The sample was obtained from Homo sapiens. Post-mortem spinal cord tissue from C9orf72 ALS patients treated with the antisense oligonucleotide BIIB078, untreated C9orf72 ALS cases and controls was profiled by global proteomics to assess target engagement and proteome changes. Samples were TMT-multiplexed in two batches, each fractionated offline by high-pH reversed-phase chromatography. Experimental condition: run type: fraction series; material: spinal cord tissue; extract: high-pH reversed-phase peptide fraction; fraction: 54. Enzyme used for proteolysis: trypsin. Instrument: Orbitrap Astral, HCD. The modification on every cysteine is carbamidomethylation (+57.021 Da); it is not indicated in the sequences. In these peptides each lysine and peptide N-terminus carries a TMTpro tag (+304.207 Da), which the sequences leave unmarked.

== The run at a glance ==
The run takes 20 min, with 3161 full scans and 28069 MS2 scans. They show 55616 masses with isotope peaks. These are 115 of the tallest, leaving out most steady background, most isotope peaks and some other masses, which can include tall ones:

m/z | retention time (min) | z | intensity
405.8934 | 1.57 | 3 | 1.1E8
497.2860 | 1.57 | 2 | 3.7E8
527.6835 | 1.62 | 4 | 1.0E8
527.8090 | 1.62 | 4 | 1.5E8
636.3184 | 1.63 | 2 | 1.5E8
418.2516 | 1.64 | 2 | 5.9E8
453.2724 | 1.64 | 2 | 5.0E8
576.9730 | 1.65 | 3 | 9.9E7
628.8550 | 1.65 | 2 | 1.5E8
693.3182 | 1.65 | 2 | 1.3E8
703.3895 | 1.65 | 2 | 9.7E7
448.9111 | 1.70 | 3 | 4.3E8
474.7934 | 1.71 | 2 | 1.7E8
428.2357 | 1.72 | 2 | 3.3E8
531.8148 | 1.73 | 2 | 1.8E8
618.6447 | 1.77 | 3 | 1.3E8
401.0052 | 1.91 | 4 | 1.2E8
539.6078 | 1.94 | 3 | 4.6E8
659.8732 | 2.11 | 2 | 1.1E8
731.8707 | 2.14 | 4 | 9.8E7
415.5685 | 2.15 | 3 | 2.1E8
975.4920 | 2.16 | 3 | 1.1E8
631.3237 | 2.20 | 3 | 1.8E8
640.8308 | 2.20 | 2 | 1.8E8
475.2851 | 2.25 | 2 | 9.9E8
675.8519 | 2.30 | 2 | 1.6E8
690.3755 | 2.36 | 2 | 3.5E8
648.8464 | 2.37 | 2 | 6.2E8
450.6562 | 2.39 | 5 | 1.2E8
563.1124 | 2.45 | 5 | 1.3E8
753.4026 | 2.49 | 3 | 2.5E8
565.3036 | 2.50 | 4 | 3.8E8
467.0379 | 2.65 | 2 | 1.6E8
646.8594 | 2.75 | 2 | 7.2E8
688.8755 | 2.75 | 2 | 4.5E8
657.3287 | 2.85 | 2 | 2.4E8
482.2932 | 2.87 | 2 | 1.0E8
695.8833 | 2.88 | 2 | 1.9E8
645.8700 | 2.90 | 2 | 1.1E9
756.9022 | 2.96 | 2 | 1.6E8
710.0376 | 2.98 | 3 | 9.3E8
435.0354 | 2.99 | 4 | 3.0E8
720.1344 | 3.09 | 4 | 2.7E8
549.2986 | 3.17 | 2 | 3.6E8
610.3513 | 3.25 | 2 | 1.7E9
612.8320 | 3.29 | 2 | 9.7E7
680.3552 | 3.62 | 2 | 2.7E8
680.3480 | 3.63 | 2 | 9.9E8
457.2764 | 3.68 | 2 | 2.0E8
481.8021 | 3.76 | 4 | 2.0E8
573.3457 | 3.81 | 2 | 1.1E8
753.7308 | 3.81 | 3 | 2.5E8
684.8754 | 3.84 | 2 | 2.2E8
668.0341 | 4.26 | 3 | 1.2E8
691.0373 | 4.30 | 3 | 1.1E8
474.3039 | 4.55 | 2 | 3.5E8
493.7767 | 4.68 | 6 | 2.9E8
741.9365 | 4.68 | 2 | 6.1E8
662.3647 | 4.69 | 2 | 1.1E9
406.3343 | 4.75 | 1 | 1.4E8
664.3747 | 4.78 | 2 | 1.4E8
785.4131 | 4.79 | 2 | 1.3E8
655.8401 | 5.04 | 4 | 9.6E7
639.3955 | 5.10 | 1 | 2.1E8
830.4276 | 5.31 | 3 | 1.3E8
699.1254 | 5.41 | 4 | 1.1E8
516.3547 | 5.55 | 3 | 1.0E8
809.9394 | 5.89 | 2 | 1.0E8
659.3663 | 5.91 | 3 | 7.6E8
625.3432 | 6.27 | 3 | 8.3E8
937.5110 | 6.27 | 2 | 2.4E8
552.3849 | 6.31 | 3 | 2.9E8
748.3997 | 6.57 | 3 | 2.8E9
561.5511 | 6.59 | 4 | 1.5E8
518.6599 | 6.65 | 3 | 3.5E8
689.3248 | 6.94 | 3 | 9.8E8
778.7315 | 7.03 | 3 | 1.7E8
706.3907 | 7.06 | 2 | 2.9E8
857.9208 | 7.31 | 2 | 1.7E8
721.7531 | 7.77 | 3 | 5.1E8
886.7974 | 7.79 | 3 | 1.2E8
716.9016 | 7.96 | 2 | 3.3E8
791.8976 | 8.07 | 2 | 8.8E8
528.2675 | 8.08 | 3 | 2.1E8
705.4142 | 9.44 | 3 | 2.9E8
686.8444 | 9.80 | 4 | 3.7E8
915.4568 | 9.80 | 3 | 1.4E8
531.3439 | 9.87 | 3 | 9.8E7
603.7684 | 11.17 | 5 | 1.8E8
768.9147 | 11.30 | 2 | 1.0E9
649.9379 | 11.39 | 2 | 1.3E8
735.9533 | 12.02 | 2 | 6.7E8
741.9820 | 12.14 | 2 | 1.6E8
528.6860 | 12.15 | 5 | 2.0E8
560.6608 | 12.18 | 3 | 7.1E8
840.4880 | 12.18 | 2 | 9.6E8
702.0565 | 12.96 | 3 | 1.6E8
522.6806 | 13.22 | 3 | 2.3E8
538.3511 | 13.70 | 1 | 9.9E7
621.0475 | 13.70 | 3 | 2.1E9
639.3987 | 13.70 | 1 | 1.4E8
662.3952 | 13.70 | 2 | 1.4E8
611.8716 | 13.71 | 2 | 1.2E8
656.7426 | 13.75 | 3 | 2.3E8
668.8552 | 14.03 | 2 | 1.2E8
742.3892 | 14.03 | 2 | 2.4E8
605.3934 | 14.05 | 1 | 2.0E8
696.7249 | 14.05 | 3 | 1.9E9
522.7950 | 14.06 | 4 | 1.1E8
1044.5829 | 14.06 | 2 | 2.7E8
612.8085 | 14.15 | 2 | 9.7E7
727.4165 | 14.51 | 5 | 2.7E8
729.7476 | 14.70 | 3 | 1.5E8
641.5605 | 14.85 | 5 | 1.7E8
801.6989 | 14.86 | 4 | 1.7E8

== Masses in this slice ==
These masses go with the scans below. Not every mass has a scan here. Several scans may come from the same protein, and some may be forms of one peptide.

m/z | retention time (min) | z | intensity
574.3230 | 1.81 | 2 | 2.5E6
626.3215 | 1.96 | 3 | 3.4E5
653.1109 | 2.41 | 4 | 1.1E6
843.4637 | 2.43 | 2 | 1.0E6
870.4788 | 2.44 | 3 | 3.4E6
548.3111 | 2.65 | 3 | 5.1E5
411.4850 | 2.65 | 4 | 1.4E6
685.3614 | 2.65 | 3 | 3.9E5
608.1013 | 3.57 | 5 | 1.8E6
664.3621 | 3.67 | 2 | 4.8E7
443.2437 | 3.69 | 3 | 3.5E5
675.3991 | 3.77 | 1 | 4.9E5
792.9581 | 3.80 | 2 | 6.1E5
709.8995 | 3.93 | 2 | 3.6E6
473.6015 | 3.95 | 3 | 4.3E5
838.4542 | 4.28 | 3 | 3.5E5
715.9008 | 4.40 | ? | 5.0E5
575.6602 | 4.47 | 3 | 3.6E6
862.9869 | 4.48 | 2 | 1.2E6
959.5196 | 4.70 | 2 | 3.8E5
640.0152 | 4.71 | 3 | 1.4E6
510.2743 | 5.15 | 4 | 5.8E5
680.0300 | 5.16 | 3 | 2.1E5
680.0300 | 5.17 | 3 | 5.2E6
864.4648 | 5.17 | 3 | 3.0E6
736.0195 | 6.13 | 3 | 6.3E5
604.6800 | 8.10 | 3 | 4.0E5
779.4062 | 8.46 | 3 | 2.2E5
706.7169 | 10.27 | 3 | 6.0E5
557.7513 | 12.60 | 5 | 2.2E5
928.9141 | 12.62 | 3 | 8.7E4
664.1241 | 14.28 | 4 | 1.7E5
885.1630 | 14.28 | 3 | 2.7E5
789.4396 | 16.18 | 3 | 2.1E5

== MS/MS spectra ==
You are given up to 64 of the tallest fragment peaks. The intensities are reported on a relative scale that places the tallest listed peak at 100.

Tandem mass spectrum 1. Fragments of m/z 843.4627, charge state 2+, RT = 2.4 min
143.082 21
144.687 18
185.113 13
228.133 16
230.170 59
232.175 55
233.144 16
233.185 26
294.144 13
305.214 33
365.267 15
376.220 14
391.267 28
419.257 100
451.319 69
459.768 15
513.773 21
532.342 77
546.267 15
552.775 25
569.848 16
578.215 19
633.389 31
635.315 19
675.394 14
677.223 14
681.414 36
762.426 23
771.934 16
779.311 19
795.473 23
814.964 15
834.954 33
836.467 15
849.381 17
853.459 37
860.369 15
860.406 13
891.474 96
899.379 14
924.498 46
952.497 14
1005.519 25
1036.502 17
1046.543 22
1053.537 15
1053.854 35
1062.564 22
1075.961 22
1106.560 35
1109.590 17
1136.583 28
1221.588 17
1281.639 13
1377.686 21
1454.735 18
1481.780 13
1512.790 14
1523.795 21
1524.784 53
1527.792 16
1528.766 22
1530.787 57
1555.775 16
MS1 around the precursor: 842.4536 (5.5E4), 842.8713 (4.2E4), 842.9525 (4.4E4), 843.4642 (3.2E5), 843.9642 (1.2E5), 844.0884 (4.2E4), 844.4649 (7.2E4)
Annotation: y_1+ (451.319), y_3+ (681.414), y_5+ (924.498), y_6+ (1053.537), b_1+ (419.257), b_2+ (532.342), b_3+ (633.389), b_4+ (762.426), b_5+ (891.474), b_6+ (1005.519), b_7+ (1106.560), y_6-NH3+ (1036.502), y_7-H2O+ (1136.583), a_1+ (391.267), p-NH3++ (834.954), cleaved tag (305.214)
Proposed sequence: NLTEENTEK, probability 99%
Protein: Inositol 1,4,5-triphosphate receptor associated 1 (IRAG1, Q9Y6F6)

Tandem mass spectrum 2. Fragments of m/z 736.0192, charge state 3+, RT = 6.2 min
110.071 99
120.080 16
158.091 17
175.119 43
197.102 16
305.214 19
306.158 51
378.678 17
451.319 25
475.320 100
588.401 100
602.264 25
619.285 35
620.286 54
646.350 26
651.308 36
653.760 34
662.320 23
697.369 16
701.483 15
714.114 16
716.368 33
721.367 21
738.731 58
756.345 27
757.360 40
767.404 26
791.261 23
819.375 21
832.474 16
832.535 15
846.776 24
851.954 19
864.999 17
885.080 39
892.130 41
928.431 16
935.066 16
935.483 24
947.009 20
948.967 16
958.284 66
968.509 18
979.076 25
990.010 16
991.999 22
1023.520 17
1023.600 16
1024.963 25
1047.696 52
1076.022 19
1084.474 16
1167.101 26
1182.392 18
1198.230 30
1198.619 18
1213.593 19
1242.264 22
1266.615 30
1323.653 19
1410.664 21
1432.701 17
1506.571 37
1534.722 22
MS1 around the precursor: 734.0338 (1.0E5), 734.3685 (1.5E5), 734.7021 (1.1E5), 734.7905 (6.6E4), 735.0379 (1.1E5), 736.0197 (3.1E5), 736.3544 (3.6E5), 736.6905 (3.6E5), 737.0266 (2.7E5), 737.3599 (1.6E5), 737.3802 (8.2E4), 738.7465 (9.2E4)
Annotation: y_1+ (175.119), y_2+ (306.158), y_5+ (619.285), y_6+ (756.345), y_6++ (378.678), b_2+ (475.320), b_3+ (588.401), b_4+ (701.483), b_5+ (832.535), y_1-NH3+ (158.091), y_5-NH3+ (602.264), b_11-H2O+ (1432.701), Imm-H (110.071), cleaved tag (305.214)
Proposed sequence: GIIIMGEDDDSHPSEMR, probability 99%
Protein: PITH domain-containing protein 1 (PITHD1, Q9GZP4)

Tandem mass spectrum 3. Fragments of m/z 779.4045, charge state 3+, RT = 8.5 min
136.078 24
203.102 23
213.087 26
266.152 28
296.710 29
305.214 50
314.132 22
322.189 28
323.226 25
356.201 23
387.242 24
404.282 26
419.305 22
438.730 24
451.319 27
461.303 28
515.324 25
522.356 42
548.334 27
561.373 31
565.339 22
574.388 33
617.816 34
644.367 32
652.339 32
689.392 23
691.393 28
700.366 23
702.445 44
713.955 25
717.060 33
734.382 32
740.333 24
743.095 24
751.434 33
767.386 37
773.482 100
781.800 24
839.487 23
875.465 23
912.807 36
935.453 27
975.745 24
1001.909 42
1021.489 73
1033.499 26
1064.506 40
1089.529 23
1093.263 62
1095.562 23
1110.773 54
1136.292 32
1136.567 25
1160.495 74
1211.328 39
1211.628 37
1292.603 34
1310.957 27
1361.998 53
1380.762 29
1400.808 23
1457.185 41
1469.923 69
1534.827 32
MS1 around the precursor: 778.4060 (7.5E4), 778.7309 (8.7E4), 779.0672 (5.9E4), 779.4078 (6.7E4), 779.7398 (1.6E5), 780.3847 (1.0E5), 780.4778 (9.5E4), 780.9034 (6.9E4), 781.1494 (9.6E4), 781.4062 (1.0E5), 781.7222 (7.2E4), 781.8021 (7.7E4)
Annotation: y_6+ (652.339), y_9+ (935.453), y_10+ (1064.506), b_1+ (404.282), b_3+ (574.388), b_4+ (702.445), b_5+ (773.482), cleaved tag (305.214)
Proposed sequence: VAVQAIAADEEAPDYGSGIR, probability 90%
Protein: Kinesin-like protein KIF1B (KIF1B, O60333)

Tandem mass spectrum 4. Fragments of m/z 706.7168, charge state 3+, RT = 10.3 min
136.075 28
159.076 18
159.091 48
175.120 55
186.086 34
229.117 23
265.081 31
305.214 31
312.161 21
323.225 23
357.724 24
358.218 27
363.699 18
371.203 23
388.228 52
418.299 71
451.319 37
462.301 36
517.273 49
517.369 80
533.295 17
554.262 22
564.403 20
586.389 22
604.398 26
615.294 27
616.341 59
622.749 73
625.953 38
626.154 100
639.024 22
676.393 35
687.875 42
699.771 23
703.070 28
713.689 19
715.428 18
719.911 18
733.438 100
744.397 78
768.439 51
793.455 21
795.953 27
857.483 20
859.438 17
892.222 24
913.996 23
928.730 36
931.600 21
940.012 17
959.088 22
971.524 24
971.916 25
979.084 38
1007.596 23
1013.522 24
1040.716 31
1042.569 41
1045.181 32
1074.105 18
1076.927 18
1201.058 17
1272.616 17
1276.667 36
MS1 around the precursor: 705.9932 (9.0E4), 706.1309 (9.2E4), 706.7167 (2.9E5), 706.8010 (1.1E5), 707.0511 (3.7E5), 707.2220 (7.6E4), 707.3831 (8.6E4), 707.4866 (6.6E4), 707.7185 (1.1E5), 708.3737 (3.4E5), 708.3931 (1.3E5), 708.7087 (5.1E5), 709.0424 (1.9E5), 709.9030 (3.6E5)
Annotation: y_1+ (175.120), y_3+ (388.228), y_4+ (517.273), y_5+ (616.341), y_6+ (744.397), y_7+ (857.483), y_8+ (971.524), y_9+ (1042.569), y_11+ (1272.616), b_1+ (418.299), b_2+ (517.369), b_3+ (604.398), b_4+ (733.438), y_3-NH3+ (371.203), y_6-H2O++ (363.699), b_3-H2O+ (586.389), b_4-H2O+ (715.428), cleaved tag (305.214)
Proposed sequence: LVSELDDANLQVENVR, probability 99%
Protein: Utrophin (UTRN, P46939)

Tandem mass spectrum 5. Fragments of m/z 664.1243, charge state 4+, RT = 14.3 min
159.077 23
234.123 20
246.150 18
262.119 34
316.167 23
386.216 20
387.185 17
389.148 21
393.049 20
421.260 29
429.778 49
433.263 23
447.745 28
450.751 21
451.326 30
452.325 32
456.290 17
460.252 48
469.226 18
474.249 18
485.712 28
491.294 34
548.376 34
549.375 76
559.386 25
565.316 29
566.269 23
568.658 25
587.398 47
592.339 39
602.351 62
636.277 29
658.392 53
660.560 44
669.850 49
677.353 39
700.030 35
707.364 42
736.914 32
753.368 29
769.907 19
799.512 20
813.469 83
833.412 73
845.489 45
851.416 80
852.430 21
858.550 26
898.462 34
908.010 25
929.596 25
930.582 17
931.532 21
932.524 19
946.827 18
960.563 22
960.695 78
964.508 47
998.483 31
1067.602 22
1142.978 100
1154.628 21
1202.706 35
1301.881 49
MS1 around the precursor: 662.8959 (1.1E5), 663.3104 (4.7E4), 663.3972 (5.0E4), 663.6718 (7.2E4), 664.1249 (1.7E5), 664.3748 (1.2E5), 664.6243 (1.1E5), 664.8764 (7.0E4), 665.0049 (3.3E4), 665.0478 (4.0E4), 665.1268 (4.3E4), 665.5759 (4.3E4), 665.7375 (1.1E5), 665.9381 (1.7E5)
Annotation: y_5+ (858.550), y_5++ (429.778), y_6+ (929.596), y_8+ (1202.706), y_9++ (658.392), y_12++ (845.489), b_1+ (491.294), b_2+ (592.339), b_3+ (707.364), b_5+ (851.416), b_6+ (964.508), y_5-NH3++ (421.260), b_5-H2O+ (833.412)
Proposed sequence: WTDGSIINFISWAPGKPR, probability 99%
Protein: C-type mannose receptor 2 (MRC2, Q9UBG0)

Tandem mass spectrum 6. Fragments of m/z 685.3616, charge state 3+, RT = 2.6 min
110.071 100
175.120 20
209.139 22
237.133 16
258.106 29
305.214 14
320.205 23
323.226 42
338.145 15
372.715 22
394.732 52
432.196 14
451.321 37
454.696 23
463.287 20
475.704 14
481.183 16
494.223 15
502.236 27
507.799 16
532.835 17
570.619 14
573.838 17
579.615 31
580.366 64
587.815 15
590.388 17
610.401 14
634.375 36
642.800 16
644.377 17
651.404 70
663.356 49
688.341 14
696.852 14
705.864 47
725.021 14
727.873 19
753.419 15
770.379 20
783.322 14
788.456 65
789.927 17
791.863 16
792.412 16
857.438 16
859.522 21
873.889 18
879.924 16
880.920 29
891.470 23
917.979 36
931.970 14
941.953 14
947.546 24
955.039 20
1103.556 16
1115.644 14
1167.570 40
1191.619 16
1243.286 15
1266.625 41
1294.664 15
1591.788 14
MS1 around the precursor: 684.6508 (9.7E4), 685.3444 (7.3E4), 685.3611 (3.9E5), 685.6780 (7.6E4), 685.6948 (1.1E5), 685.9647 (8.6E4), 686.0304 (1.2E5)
Annotation: y_1+ (451.321), y_2+ (580.366), y_3+ (651.404), y_4+ (788.456), y_4++ (394.732), b_3+ (634.375), b_5+ (891.470), b_7+ (1167.570), b_8+ (1266.625), b_7-CH4SO+ (1103.556), internal-HAE (338.145), Imm-H (110.071), cleaved tag (305.214)
Proposed sequence: DLTQEM[Oxidation]EVHAEK, probability 99%
Protein: Utrophin (UTRN, P46939)

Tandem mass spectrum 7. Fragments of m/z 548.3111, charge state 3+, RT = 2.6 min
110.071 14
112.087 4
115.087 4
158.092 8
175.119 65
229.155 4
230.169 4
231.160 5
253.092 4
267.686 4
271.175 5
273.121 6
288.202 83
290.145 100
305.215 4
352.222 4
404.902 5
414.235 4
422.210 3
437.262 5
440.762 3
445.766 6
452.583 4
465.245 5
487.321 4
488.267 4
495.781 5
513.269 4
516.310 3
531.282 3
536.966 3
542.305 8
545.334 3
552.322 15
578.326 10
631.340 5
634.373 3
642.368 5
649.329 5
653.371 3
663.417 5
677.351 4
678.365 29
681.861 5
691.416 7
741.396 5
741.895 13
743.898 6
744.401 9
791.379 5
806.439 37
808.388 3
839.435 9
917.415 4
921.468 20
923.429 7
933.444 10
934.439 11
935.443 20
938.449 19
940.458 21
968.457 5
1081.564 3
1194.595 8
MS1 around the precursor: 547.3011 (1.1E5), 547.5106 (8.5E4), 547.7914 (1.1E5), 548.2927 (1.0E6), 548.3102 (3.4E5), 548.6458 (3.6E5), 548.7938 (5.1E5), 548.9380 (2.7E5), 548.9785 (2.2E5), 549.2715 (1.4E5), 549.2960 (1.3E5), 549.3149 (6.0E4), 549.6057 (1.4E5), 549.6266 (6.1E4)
Annotation: y_1+ (175.119), y_2+ (288.202), y_5+ (653.371), y_7+ (839.435), y_9+ (1081.564), b_1++ (231.160), b_6++ (495.781), b_7++ (552.322), b_9++ (678.365), y_1-NH3+ (158.092), y_2-NH3+ (271.175), b_2-NH3+ (545.334), p-H2O+++ (542.305), Imm-H (110.071), Imm-R-NH3 (112.087), cleaved tag (305.215)
Proposed sequence: RTLEGELHDLR, probability 99%
Protein: Prelamin-A/C (LMNA, P02545)

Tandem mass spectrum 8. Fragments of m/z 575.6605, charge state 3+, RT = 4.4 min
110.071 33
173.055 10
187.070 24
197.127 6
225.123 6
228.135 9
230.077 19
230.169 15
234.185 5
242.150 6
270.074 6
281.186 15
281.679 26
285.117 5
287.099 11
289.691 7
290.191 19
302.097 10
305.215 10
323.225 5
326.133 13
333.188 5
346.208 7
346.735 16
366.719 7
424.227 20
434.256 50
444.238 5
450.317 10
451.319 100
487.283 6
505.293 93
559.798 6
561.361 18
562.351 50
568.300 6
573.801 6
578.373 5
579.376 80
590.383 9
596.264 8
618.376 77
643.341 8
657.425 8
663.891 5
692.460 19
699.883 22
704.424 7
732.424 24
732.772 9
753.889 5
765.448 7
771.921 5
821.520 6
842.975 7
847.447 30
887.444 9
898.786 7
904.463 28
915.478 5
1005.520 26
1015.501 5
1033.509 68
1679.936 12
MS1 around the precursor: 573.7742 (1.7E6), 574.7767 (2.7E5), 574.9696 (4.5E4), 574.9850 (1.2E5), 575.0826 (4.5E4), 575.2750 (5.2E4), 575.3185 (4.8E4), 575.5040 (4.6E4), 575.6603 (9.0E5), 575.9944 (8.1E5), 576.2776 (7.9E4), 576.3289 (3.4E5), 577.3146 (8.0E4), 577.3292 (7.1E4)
Annotation: y_1+ (451.319), y_2+ (579.376), y_2++ (290.191), y_3+ (692.460), y_3++ (346.735), b_1+ (434.256), b_2+ (505.293), b_3+ (618.376), b_4+ (732.424), b_5+ (847.447), b_6+ (904.463), b_7+ (1033.509), y_2-NH3+ (562.351), y_2-NH3++ (281.679), b_2-H2O+ (487.283), b_6-NH3+ (887.444), b_7-H2O+ (1015.501), a_3+ (590.383), a_4+ (704.424), a_7+ (1005.520), internal-DG (173.055), internal-GE (187.070), internal-LN (228.135), internal-ND (230.077), internal-LQ (242.150), internal-NDG (287.099), internal-DGE (302.097), cleaved tag (305.215)
Proposed sequence: EALNDGELQK, probability 99%
Protein: Hsc70-interacting protein (ST13, P50502) (or a close relative)

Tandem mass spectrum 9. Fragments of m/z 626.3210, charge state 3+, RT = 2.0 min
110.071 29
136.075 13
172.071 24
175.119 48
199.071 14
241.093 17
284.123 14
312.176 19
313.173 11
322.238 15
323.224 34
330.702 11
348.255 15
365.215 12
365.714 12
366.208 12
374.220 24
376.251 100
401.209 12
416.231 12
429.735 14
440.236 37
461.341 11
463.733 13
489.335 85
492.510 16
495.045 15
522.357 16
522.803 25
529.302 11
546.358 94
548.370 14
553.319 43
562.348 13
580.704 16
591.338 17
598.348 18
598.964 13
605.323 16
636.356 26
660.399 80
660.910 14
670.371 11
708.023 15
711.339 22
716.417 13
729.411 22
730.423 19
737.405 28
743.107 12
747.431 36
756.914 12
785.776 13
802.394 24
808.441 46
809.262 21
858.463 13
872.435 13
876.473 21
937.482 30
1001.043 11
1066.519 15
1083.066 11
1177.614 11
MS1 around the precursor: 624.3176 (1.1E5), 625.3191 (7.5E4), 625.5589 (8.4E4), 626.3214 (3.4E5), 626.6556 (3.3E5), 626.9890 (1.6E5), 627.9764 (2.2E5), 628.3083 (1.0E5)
Annotation: y_1+ (175.119), y_2+ (312.176), y_3+ (440.236), y_4+ (553.319), y_6++ (401.209), y_7+ (872.435), b_1+ (376.251), b_2+ (489.335), b_3+ (546.358), b_4+ (660.399), b_5+ (747.431), b_6+ (876.473), y_5-CH4SO+ (636.356), y_6-CH4SO+ (737.405), y_7-CH4SO+ (808.441), y_8-CH4SO+ (937.482), y_9-CH4SO+ (1066.519), b_6-H2O+ (858.463), a_1+ (348.255), a_2+ (461.341), internal-GN (172.071), Imm-H (110.071)
Proposed sequence: ALGNSEEATM[Oxidation]LQHR, probability 99%
Protein: Utrophin (UTRN, P46939)

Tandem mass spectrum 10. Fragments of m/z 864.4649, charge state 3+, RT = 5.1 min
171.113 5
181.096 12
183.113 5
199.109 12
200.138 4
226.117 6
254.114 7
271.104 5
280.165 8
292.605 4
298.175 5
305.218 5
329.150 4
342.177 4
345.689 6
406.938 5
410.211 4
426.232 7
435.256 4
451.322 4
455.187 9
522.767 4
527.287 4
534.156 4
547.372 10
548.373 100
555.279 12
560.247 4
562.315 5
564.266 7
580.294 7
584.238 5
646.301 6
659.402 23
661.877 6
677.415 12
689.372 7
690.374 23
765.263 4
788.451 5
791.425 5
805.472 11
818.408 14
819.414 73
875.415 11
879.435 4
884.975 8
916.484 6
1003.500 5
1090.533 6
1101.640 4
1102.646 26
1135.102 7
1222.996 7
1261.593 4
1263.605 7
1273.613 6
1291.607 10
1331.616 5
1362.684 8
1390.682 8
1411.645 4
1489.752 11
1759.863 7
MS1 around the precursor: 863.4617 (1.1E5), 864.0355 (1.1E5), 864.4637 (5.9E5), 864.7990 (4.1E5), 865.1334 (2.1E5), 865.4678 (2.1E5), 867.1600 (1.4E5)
Annotation: y_1+ (451.322), y_2+ (548.373), y_3+ (677.415), y_4+ (805.472), y_7+ (1102.646), b_2+ (562.315), b_3+ (690.374), b_4+ (819.414), b_6+ (1003.500), b_7+ (1090.533), b_10+ (1291.607), b_11+ (1390.682), b_12+ (1489.752), y_3-H2O+ (659.402), y_4-NH3+ (788.451), a_4+ (791.425), a_10+ (1263.605), a_11+ (1362.684), internal-PT-CO (171.113), internal-PT-H2O (181.096), internal-PT (199.109), internal-VPT-H2O (280.165), internal-VPT (298.175), internal-PTVQ (426.232), internal-PTVQE (555.279)
Proposed sequence: EQQEPSSGGSVVPTVQEPK, probability 99%
Protein: Protein disulfide-isomerase TMX3 (TMX3, Q96JJ7)

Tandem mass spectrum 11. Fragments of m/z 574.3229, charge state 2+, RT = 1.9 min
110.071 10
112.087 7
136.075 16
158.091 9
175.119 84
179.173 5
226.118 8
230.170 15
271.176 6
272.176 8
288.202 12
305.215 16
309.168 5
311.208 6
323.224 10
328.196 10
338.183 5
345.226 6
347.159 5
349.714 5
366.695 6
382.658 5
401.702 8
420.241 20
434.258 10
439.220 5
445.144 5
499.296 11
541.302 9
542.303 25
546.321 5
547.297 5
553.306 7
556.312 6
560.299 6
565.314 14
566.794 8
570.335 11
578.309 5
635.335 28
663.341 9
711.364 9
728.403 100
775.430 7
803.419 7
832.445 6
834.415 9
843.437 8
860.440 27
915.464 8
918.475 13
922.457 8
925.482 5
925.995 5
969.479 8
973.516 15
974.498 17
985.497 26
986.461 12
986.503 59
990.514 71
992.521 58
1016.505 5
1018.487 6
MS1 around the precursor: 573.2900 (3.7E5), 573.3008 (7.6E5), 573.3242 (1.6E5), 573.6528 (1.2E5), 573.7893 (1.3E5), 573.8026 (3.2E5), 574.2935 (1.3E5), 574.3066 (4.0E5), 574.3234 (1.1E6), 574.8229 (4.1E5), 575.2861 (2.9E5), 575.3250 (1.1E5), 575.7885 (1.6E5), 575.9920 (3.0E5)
Annotation: y_1+ (175.119), y_2+ (288.202), y_3+ (345.226), y_6+ (570.335), y_8+ (728.403), b_1+ (420.241), b_3+ (578.309), b_4+ (635.335), b_6+ (803.419), b_7+ (860.440), b_8+ (973.516), y_1-NH3+ (158.091), y_2-NH3+ (271.176), y_3-NH3+ (328.196), y_6-NH3+ (553.306), b_3-H2O+ (560.299), a_6+ (775.430), a_7+ (832.445), p-H2O++ (565.314), internal-GPA (226.118), Imm-R-NH3 (112.087), cleaved tag (305.215)
Proposed sequence: DGTGPAGLR, probability 99%
Protein: Phagosome assembly factor 1 (PHAF1, Q9BSU1)

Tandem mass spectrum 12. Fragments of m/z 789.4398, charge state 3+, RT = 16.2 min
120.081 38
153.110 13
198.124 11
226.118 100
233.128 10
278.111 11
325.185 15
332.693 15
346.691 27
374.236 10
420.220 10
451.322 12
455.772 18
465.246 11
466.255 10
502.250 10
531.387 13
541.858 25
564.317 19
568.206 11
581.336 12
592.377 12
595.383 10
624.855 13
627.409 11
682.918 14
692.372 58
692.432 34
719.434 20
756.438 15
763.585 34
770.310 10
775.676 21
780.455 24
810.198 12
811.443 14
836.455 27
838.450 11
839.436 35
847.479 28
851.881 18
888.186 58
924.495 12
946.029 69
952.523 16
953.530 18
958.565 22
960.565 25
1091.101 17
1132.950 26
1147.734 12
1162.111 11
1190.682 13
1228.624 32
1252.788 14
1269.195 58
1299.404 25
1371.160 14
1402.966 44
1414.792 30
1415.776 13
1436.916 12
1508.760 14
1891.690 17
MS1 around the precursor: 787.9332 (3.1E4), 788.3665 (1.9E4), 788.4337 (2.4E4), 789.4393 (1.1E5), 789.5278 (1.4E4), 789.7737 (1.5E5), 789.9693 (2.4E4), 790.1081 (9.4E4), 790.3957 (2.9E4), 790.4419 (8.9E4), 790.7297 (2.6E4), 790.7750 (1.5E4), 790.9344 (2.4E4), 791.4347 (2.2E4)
Annotation: y_12+ (1414.792), b_1+ (465.246), b_2+ (564.317), b_3+ (692.372), b_4+ (839.436), b_5+ (952.523), a_4+ (811.443), Imm-F (120.081), b_5+ iso1 (953.530)
Proposed sequence: CVQFLPQVMPTFLNVIR, probability 90%
Protein: Serine/threonine-protein kinase mTOR (MTOR, P42345)

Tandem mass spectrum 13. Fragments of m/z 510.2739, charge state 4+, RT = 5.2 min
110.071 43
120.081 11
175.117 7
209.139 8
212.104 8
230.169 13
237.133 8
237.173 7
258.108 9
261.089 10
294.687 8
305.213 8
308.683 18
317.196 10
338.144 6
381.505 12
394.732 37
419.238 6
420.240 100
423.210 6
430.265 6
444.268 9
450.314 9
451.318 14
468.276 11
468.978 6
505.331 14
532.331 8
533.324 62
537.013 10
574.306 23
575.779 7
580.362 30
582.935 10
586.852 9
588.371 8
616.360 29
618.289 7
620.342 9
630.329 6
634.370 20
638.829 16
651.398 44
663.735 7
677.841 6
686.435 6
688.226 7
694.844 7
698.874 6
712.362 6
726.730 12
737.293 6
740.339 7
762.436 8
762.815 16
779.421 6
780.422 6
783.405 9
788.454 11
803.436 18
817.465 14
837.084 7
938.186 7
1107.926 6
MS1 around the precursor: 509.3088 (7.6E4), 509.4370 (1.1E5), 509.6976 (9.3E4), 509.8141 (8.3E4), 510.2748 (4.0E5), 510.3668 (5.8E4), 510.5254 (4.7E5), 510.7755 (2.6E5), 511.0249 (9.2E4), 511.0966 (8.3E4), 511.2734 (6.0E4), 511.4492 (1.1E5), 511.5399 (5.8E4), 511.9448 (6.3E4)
Relative to scan 6, this peptide measures about 16.00 Da lighter. The peaks in common include scan 6's b_3+, y_1+, y_2+, y_3+, y_4+ and y_4++.
Annotation: y_1+ (451.318), y_2+ (580.362), y_3+ (651.398), y_4+ (788.454), y_4++ (394.732), y_5++ (444.268), y_7++ (574.306), y_8++ (638.829), b_1+ (420.240), b_2+ (533.324), b_3+ (634.370), b_4+ (762.436), y_3-H2O++ (317.196), b_3-H2O+ (616.360), a_2+ (505.331), internal-VH-CO (209.139), internal-VH (237.133), internal-QE (258.108), internal-EM (261.089), internal-HAE (338.144), Imm-H (110.071), cleaved tag (305.213)
Proposed sequence: DLTQEMEVHAEK, probability 99%
Protein: Utrophin (UTRN, P46939)

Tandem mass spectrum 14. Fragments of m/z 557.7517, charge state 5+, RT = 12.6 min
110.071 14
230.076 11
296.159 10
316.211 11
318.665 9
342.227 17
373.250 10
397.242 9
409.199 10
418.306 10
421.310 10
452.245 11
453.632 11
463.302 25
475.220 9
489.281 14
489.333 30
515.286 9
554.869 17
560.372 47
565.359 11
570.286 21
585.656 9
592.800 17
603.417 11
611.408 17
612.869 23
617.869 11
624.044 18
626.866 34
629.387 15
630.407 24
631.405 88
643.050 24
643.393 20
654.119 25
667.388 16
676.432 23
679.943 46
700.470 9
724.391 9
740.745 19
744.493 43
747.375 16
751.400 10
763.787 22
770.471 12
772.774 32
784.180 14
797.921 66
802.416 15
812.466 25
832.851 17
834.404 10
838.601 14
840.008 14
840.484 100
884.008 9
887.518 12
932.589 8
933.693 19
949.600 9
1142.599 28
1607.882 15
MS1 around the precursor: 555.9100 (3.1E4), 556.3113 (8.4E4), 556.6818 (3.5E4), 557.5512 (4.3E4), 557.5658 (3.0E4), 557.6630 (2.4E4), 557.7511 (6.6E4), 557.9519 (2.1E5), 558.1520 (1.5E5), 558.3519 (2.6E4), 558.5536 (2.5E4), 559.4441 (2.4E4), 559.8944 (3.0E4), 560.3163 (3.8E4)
Annotation: y_4+ (676.432), y_5++ (554.869), y_6++ (611.408), y_7++ (679.943), y_7+++ (453.632), y_13+++ (643.393), b_1+ (418.306), b_2+ (489.333), b_3+ (560.372), b_4+ (631.405), b_5+ (744.493), a_4+ (603.417), internal-IKPG (700.470), Imm-H (110.071)
Proposed sequence: LAAAILGGVDQIHIKPGAK, probability 99%
Protein: rRNA 2'-O-methyltransferase fibrillarin (FBL, P22087)

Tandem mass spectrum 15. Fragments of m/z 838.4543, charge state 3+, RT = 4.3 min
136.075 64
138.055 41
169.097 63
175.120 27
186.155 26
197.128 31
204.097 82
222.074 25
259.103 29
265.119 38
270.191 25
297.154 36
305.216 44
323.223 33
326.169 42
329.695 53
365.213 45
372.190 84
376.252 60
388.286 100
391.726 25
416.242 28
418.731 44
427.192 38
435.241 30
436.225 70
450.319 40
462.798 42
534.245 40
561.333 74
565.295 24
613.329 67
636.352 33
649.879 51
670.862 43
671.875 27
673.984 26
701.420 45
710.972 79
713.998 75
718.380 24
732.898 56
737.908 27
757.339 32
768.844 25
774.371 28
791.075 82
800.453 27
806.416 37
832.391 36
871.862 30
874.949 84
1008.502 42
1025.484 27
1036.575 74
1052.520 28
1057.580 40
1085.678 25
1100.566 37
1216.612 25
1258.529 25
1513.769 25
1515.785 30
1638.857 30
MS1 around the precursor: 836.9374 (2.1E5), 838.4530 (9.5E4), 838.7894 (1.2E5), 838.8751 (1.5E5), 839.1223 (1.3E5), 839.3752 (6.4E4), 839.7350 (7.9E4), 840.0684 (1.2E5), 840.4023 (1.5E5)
Annotation: y_2+ (204.097), y_4+ (372.190), b_1+ (376.252), b_3+ (561.333), b_6+ (800.453), b_10+ (1216.612), cleaved tag (305.216)
Proposed sequence: AQGPAASAEEPKPVEAPAAN, probability 65%
Protein: Brain acid soluble protein 1 (BASP1, P80723), if the peptide is right

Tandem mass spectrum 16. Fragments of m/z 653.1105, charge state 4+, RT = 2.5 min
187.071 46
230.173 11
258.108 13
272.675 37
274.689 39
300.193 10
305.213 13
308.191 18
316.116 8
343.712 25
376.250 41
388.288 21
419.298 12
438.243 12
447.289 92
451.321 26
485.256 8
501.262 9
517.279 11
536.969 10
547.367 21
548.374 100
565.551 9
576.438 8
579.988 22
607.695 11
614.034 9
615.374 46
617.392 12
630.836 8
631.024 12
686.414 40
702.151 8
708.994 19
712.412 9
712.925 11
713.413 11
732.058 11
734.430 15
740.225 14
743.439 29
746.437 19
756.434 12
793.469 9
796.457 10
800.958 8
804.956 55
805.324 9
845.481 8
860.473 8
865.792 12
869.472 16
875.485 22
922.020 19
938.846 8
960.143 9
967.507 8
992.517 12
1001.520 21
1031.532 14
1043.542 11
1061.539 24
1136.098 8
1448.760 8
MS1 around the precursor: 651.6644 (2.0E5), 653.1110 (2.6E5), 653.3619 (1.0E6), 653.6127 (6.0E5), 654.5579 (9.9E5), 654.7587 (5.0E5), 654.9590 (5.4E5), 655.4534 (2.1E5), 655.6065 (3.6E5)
Annotation: y_1+ (451.321), y_2+ (548.374), y_2++ (274.689), y_4+ (734.430), y_6+ (992.517), y_7++ (712.925), y_8++ (756.434), y_9++ (804.956), y_9+++ (536.969), y_10++ (869.472), y_10+++ (579.988), y_14++++ (517.279), b_1+ (376.250), b_2+ (447.289), b_4+ (615.374), b_5+ (686.414), b_6+ (743.439), b_8+ (1001.520), b_15++ (1031.532), y_5-H2O+ (845.481), y_9-NH3++ (796.457), y_10-H2O++ (860.473), b_11-NH3++ (800.958), a_2+ (419.298), internal-GE (187.071), internal-AGE (258.108), internal-GEE (316.116), internal-PSK (617.392), internal-EPSK (746.437), cleaved tag (305.213)
Proposed sequence: AAPAAGEEPSKEEGEPK, probability 99%
Protein: Brain acid soluble protein 1 (BASP1, P80723)

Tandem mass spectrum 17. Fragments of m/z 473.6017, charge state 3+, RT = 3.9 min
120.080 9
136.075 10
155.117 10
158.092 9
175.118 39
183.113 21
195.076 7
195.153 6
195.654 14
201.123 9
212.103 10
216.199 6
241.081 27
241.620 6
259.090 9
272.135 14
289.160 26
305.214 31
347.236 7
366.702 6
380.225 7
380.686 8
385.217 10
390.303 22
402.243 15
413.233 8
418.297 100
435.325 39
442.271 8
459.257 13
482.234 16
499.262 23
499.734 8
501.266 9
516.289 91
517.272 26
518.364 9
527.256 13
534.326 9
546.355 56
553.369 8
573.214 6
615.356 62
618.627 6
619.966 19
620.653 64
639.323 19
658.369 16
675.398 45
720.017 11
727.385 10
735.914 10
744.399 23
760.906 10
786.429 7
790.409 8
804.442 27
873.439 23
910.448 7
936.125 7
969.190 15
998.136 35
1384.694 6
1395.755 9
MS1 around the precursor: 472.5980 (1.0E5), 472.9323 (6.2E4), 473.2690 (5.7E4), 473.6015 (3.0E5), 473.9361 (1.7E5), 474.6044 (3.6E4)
Annotation: y_1+ (175.118), y_2+ (289.160), y_3+ (402.243), y_4+ (516.289), y_5+ (615.356), y_6+ (744.399), y_7+ (873.439), b_1+ (418.297), b_2+ (546.355), b_3+ (675.398), b_4+ (804.442), y_1-NH3+ (158.092), y_2-NH3+ (272.135), y_3-NH3+ (385.217), y_4-NH3+ (499.262), b_3-NH3+ (658.369), b_4-H2O+ (786.429), a_1+ (390.303), a_2+ (518.364), internal-EE-H2O (241.081), internal-EE (259.090), cleaved tag (305.214)
Proposed sequence: LQEEVNINR, probability 99%
Protein: Septin-9 (SEPTIN9, Q9UHD8)

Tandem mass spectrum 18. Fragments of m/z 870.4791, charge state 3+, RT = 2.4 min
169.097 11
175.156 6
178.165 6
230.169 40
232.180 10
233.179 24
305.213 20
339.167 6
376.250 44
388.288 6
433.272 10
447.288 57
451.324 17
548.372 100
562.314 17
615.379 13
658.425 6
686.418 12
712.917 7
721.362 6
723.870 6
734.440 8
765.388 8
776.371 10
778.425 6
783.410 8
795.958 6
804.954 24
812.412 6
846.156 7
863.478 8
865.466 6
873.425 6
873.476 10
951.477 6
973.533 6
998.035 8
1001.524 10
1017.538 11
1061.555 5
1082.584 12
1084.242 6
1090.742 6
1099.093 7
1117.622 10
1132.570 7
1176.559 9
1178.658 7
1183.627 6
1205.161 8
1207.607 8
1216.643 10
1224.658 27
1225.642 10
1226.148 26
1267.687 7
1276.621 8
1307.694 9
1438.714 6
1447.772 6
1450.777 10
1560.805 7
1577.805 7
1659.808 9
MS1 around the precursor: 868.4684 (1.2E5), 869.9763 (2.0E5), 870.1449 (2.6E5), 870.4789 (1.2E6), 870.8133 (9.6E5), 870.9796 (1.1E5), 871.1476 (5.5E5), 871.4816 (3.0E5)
The same neutral mass as scan 16, at another charge and at about the same time. Recurring here: scan 16's b_4+, b_5+, b_8+, y_1+, y_2+, y_4+, y_7++ and y_9++.
Annotation: y_1+ (451.324), y_2+ (548.372), y_4+ (734.440), y_5+ (863.478), y_7++ (712.917), y_9++ (804.954), y_13++ (998.035), b_1+ (376.250), b_2+ (447.288), b_4+ (615.379), b_5+ (686.418), b_8+ (1001.524), y_9-H2O++ (795.958), b_12-NH3++ (865.466), a_5+ (658.425), a_8+ (973.533), internal-SKEE (778.425), cleaved tag (305.213)
Proposed sequence: AAPAAGEEPSKEEGEPK, probability 99%
Protein: Brain acid soluble protein 1 (BASP1, P80723)

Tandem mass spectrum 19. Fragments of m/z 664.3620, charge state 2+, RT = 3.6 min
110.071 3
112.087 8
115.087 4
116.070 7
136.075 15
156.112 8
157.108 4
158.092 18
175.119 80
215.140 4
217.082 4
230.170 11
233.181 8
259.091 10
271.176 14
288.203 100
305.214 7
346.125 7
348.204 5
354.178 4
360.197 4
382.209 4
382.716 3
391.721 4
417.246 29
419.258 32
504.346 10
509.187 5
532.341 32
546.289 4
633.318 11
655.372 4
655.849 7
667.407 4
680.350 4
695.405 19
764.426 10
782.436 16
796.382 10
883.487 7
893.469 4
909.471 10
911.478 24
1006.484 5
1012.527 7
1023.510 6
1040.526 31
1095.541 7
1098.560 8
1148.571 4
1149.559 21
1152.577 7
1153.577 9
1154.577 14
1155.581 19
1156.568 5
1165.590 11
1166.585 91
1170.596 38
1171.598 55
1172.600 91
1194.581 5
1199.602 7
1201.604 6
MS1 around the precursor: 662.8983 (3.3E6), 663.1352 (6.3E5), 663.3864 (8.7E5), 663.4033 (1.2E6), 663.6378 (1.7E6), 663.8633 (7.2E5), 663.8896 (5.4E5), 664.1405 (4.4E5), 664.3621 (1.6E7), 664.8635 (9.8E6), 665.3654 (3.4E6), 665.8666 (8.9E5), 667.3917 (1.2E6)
Annotation: y_1+ (175.119), y_2+ (288.203), y_3+ (417.246), y_4+ (546.289), y_5+ (633.318), y_6+ (796.382), y_7+ (909.471), b_1+ (419.258), b_2+ (532.341), b_3+ (695.405), b_4+ (782.436), b_5+ (911.478), b_6+ (1040.526), y_1-H2O+ (157.108), y_1-NH3+ (158.092), y_2-NH3+ (271.176), b_4-H2O+ (764.426), b_5-H2O+ (893.469), a_2+ (504.346), a_3+ (667.407), a_5+ (883.487), a_6+ (1012.527), p-NH3++ (655.849), internal-SE (217.082), internal-EE (259.091), internal-SEE (346.125), internal-YSEE (509.187), Imm-R-NH3 (112.087), Imm-Y (136.075), cleaved tag (305.214)
Proposed sequence: NIYSEELR, probability 99%
Protein: Prelamin-A/C (LMNA, P02545)

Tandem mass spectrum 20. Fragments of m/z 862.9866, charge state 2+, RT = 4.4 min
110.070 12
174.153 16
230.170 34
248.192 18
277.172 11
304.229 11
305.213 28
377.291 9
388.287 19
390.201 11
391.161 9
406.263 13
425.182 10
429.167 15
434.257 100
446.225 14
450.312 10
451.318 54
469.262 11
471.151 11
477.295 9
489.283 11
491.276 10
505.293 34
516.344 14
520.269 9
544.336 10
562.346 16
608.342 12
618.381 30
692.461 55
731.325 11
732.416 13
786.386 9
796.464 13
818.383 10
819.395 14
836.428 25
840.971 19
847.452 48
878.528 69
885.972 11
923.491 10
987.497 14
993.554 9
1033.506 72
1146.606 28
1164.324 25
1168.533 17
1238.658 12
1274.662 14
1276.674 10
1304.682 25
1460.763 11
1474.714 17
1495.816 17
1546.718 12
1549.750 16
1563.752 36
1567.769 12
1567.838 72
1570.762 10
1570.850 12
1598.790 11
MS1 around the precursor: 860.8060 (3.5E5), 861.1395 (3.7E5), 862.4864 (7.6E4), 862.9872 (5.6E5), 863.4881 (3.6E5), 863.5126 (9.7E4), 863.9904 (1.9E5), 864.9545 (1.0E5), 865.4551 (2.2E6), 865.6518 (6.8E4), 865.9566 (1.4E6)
Same neutral mass as scan 8, in a different charge state and at about the same time. Recurring here: scan 8's b_1+, b_2+, b_3+, b_4+, b_5+, b_7+, y_1+ and y_3+.
Annotation: y_1+ (451.318), y_3+ (692.461), y_5+ (878.528), y_6+ (993.554), b_1+ (434.257), b_2+ (505.293), b_3+ (618.381), b_4+ (732.416), b_5+ (847.452), b_7+ (1033.506), b_8+ (1146.606), b_9+ (1274.662), y_2-NH3+ (562.346), a_1+ (406.263), a_2+ (477.295), cleaved tag (305.213)
Proposed sequence: EALNDGELQK, probability 99%
Protein: Hsc70-interacting protein (ST13, P50502) (or a close relative)

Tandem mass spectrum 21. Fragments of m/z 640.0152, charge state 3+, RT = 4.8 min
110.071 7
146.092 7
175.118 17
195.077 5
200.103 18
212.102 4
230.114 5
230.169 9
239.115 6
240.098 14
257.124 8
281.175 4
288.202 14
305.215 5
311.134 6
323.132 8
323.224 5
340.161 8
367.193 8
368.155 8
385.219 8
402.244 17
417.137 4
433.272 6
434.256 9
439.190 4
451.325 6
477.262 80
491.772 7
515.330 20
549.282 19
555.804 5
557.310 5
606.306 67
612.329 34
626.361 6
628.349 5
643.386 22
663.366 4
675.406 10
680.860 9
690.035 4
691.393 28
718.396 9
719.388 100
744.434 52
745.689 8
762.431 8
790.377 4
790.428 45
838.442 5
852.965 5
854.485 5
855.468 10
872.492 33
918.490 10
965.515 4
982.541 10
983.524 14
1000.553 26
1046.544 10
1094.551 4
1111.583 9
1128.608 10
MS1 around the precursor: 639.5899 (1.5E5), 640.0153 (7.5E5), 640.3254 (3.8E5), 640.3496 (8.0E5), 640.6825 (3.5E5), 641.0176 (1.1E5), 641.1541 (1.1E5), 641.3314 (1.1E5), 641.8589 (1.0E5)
Annotation: y_1+ (175.118), y_2+ (288.202), y_3+ (402.244), y_4+ (515.330), y_5+ (643.386), y_6+ (744.434), y_7+ (872.492), y_8+ (1000.553), y_9+ (1128.608), b_1+ (434.256), b_2+ (549.282), b_3+ (606.306), b_4+ (719.388), b_5+ (790.428), b_6+ (918.490), b_7+ (1046.544), y_3-NH3+ (385.219), y_5-NH3+ (626.361), y_7-H2O+ (854.485), y_7-NH3+ (855.468), y_8-H2O+ (982.541), y_8-NH3+ (983.524), y_8-H2O++ (491.772), y_9-NH3+ (1111.583), y_9-H2O++ (555.804), a_4+ (691.393), a_5+ (762.431), internal-AQ (200.103), internal-QT-H2O (212.102), internal-QT (230.114), internal-QQ (257.124), cleaved tag (305.215)
Proposed sequence: EDGLAQQQTQLNLR, probability 99%
Protein: Fatty acid synthase (FASN, P49327)

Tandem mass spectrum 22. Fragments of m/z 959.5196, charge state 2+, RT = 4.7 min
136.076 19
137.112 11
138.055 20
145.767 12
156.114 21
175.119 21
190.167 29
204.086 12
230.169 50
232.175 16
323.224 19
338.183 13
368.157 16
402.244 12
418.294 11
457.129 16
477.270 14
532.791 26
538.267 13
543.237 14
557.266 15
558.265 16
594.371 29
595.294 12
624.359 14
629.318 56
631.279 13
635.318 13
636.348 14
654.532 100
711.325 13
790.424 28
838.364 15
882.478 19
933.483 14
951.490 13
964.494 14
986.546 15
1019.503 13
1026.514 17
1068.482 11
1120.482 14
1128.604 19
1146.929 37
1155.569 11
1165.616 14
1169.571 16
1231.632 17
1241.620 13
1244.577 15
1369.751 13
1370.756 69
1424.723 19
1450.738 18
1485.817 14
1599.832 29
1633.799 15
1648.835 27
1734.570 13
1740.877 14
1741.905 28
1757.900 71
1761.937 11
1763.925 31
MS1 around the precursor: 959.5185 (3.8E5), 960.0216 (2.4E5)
Same neutral mass as scan 21, at another charge and at about the same time. The peaks in common include that scan's b_5+, y_1+, y_3+ and y_9+.
Annotation: y_1+ (175.119), y_3+ (402.244), y_9+ (1128.604), y_12+ (1369.751), b_5+ (790.424)
Proposed sequence: EDGLAQQQTQLNLR, probability 90%
Protein: Fatty acid synthase (FASN, P49327)

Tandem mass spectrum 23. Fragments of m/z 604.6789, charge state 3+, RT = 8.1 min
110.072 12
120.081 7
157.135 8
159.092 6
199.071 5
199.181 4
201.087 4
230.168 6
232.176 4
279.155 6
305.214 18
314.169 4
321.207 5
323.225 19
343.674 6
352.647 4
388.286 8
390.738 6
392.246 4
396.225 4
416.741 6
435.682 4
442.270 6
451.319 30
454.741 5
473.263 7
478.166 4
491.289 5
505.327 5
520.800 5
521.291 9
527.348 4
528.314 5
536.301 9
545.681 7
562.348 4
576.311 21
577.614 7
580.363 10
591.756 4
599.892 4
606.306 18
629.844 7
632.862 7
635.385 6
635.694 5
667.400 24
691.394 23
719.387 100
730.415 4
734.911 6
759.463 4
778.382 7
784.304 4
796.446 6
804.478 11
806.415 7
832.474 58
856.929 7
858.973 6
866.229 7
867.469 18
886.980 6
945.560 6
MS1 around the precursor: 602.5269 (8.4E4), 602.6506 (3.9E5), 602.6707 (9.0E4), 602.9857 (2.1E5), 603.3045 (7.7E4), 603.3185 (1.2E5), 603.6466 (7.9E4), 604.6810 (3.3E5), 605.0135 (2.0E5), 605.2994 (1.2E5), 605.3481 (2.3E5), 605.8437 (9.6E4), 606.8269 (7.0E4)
Annotation: y_1+ (451.319), y_2+ (580.363), y_3+ (667.400), y_4+ (796.446), y_5+ (867.469), b_3+ (606.306), b_4+ (719.387), b_5+ (832.474), b_6+ (945.560), y_2-H2O+ (562.348), a_1+ (392.246), a_2+ (521.291), a_4+ (691.394), a_5+ (804.478), internal-AE (201.087), internal-LAE (314.169), cleaved tag (305.214)
Proposed sequence: DEGLLLAESEK, probability 99%
Protein: Rootletin (CROCC, Q5TZA2)

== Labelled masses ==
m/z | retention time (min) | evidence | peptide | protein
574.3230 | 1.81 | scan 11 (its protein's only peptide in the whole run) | DGTGPAGLR | PHAF1 (rests on one peptide)
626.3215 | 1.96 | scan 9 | ALGNSEEATM[Oxidation]LQHR | UTRN
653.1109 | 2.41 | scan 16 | AAPAAGEEPSKEEGEPK | BASP1
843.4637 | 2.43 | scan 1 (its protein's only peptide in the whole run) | NLTEENTEK | IRAG1 (rests on one peptide)
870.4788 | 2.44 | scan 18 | AAPAAGEEPSKEEGEPK | BASP1
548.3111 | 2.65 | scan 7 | RTLEGELHDLR | LMNA
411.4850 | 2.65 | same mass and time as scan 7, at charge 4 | RTLEGELHDLR | LMNA
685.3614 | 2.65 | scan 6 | DLTQEM[Oxidation]EVHAEK | UTRN
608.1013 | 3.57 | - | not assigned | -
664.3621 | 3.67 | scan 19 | NIYSEELR | LMNA
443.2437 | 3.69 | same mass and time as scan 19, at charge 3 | NIYSEELR | LMNA
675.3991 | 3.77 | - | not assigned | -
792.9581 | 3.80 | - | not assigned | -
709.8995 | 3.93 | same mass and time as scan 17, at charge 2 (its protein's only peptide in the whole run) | LQEEVNINR | SEPTIN9 (rests on one peptide)
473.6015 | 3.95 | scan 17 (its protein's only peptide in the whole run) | LQEEVNINR | SEPTIN9 (rests on one peptide)
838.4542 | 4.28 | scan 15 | AQGPAASAEEPKPVEAPAAN (uncertain) | BASP1, if the peptide is right
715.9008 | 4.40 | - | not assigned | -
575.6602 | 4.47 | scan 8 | EALNDGELQK | ST13 (or a close relative)
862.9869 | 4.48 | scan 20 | EALNDGELQK | ST13 (or a close relative)
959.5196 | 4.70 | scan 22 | EDGLAQQQTQLNLR | FASN
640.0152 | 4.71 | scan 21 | EDGLAQQQTQLNLR | FASN
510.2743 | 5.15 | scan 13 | DLTQEMEVHAEK | UTRN
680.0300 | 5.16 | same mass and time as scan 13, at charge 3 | DLTQEMEVHAEK | UTRN
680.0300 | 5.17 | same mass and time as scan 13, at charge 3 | DLTQEMEVHAEK | UTRN
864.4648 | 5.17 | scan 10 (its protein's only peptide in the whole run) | EQQEPSSGGSVVPTVQEPK | TMX3 (rests on one peptide)
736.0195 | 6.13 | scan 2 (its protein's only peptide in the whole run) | GIIIMGEDDDSHPSEMR | PITHD1 (rests on one peptide)
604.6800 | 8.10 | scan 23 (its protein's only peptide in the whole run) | DEGLLLAESEK | CROCC (rests on one peptide)
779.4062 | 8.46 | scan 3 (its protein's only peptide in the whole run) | VAVQAIAADEEAPDYGSGIR | KIF1B (rests on one peptide)
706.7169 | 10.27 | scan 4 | LVSELDDANLQVENVR | UTRN
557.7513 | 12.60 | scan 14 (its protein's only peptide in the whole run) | LAAAILGGVDQIHIKPGAK | FBL (rests on one peptide)
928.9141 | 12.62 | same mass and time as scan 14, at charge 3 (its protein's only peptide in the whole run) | LAAAILGGVDQIHIKPGAK | FBL (rests on one peptide)
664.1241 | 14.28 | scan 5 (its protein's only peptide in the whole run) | WTDGSIINFISWAPGKPR | MRC2 (rests on one peptide)
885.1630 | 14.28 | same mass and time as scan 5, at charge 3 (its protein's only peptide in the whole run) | WTDGSIINFISWAPGKPR | MRC2 (rests on one peptide)
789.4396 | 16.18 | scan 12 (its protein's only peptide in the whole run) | CVQFLPQVMPTFLNVIR | MTOR (rests on one peptide)

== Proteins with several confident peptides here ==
- Scans 4, 6, 9 and 13: 3 peptides of Utrophin (UTRN, P46939). These scans cover residues 1693-1708, 2124-2135 and 2519-2532 of its 3433 residues.
- Scans 7 and 19: 2 peptides of Prelamin-A/C (LMNA, P02545). These scans cover residues 156-166 and 209-216 of its 664 residues.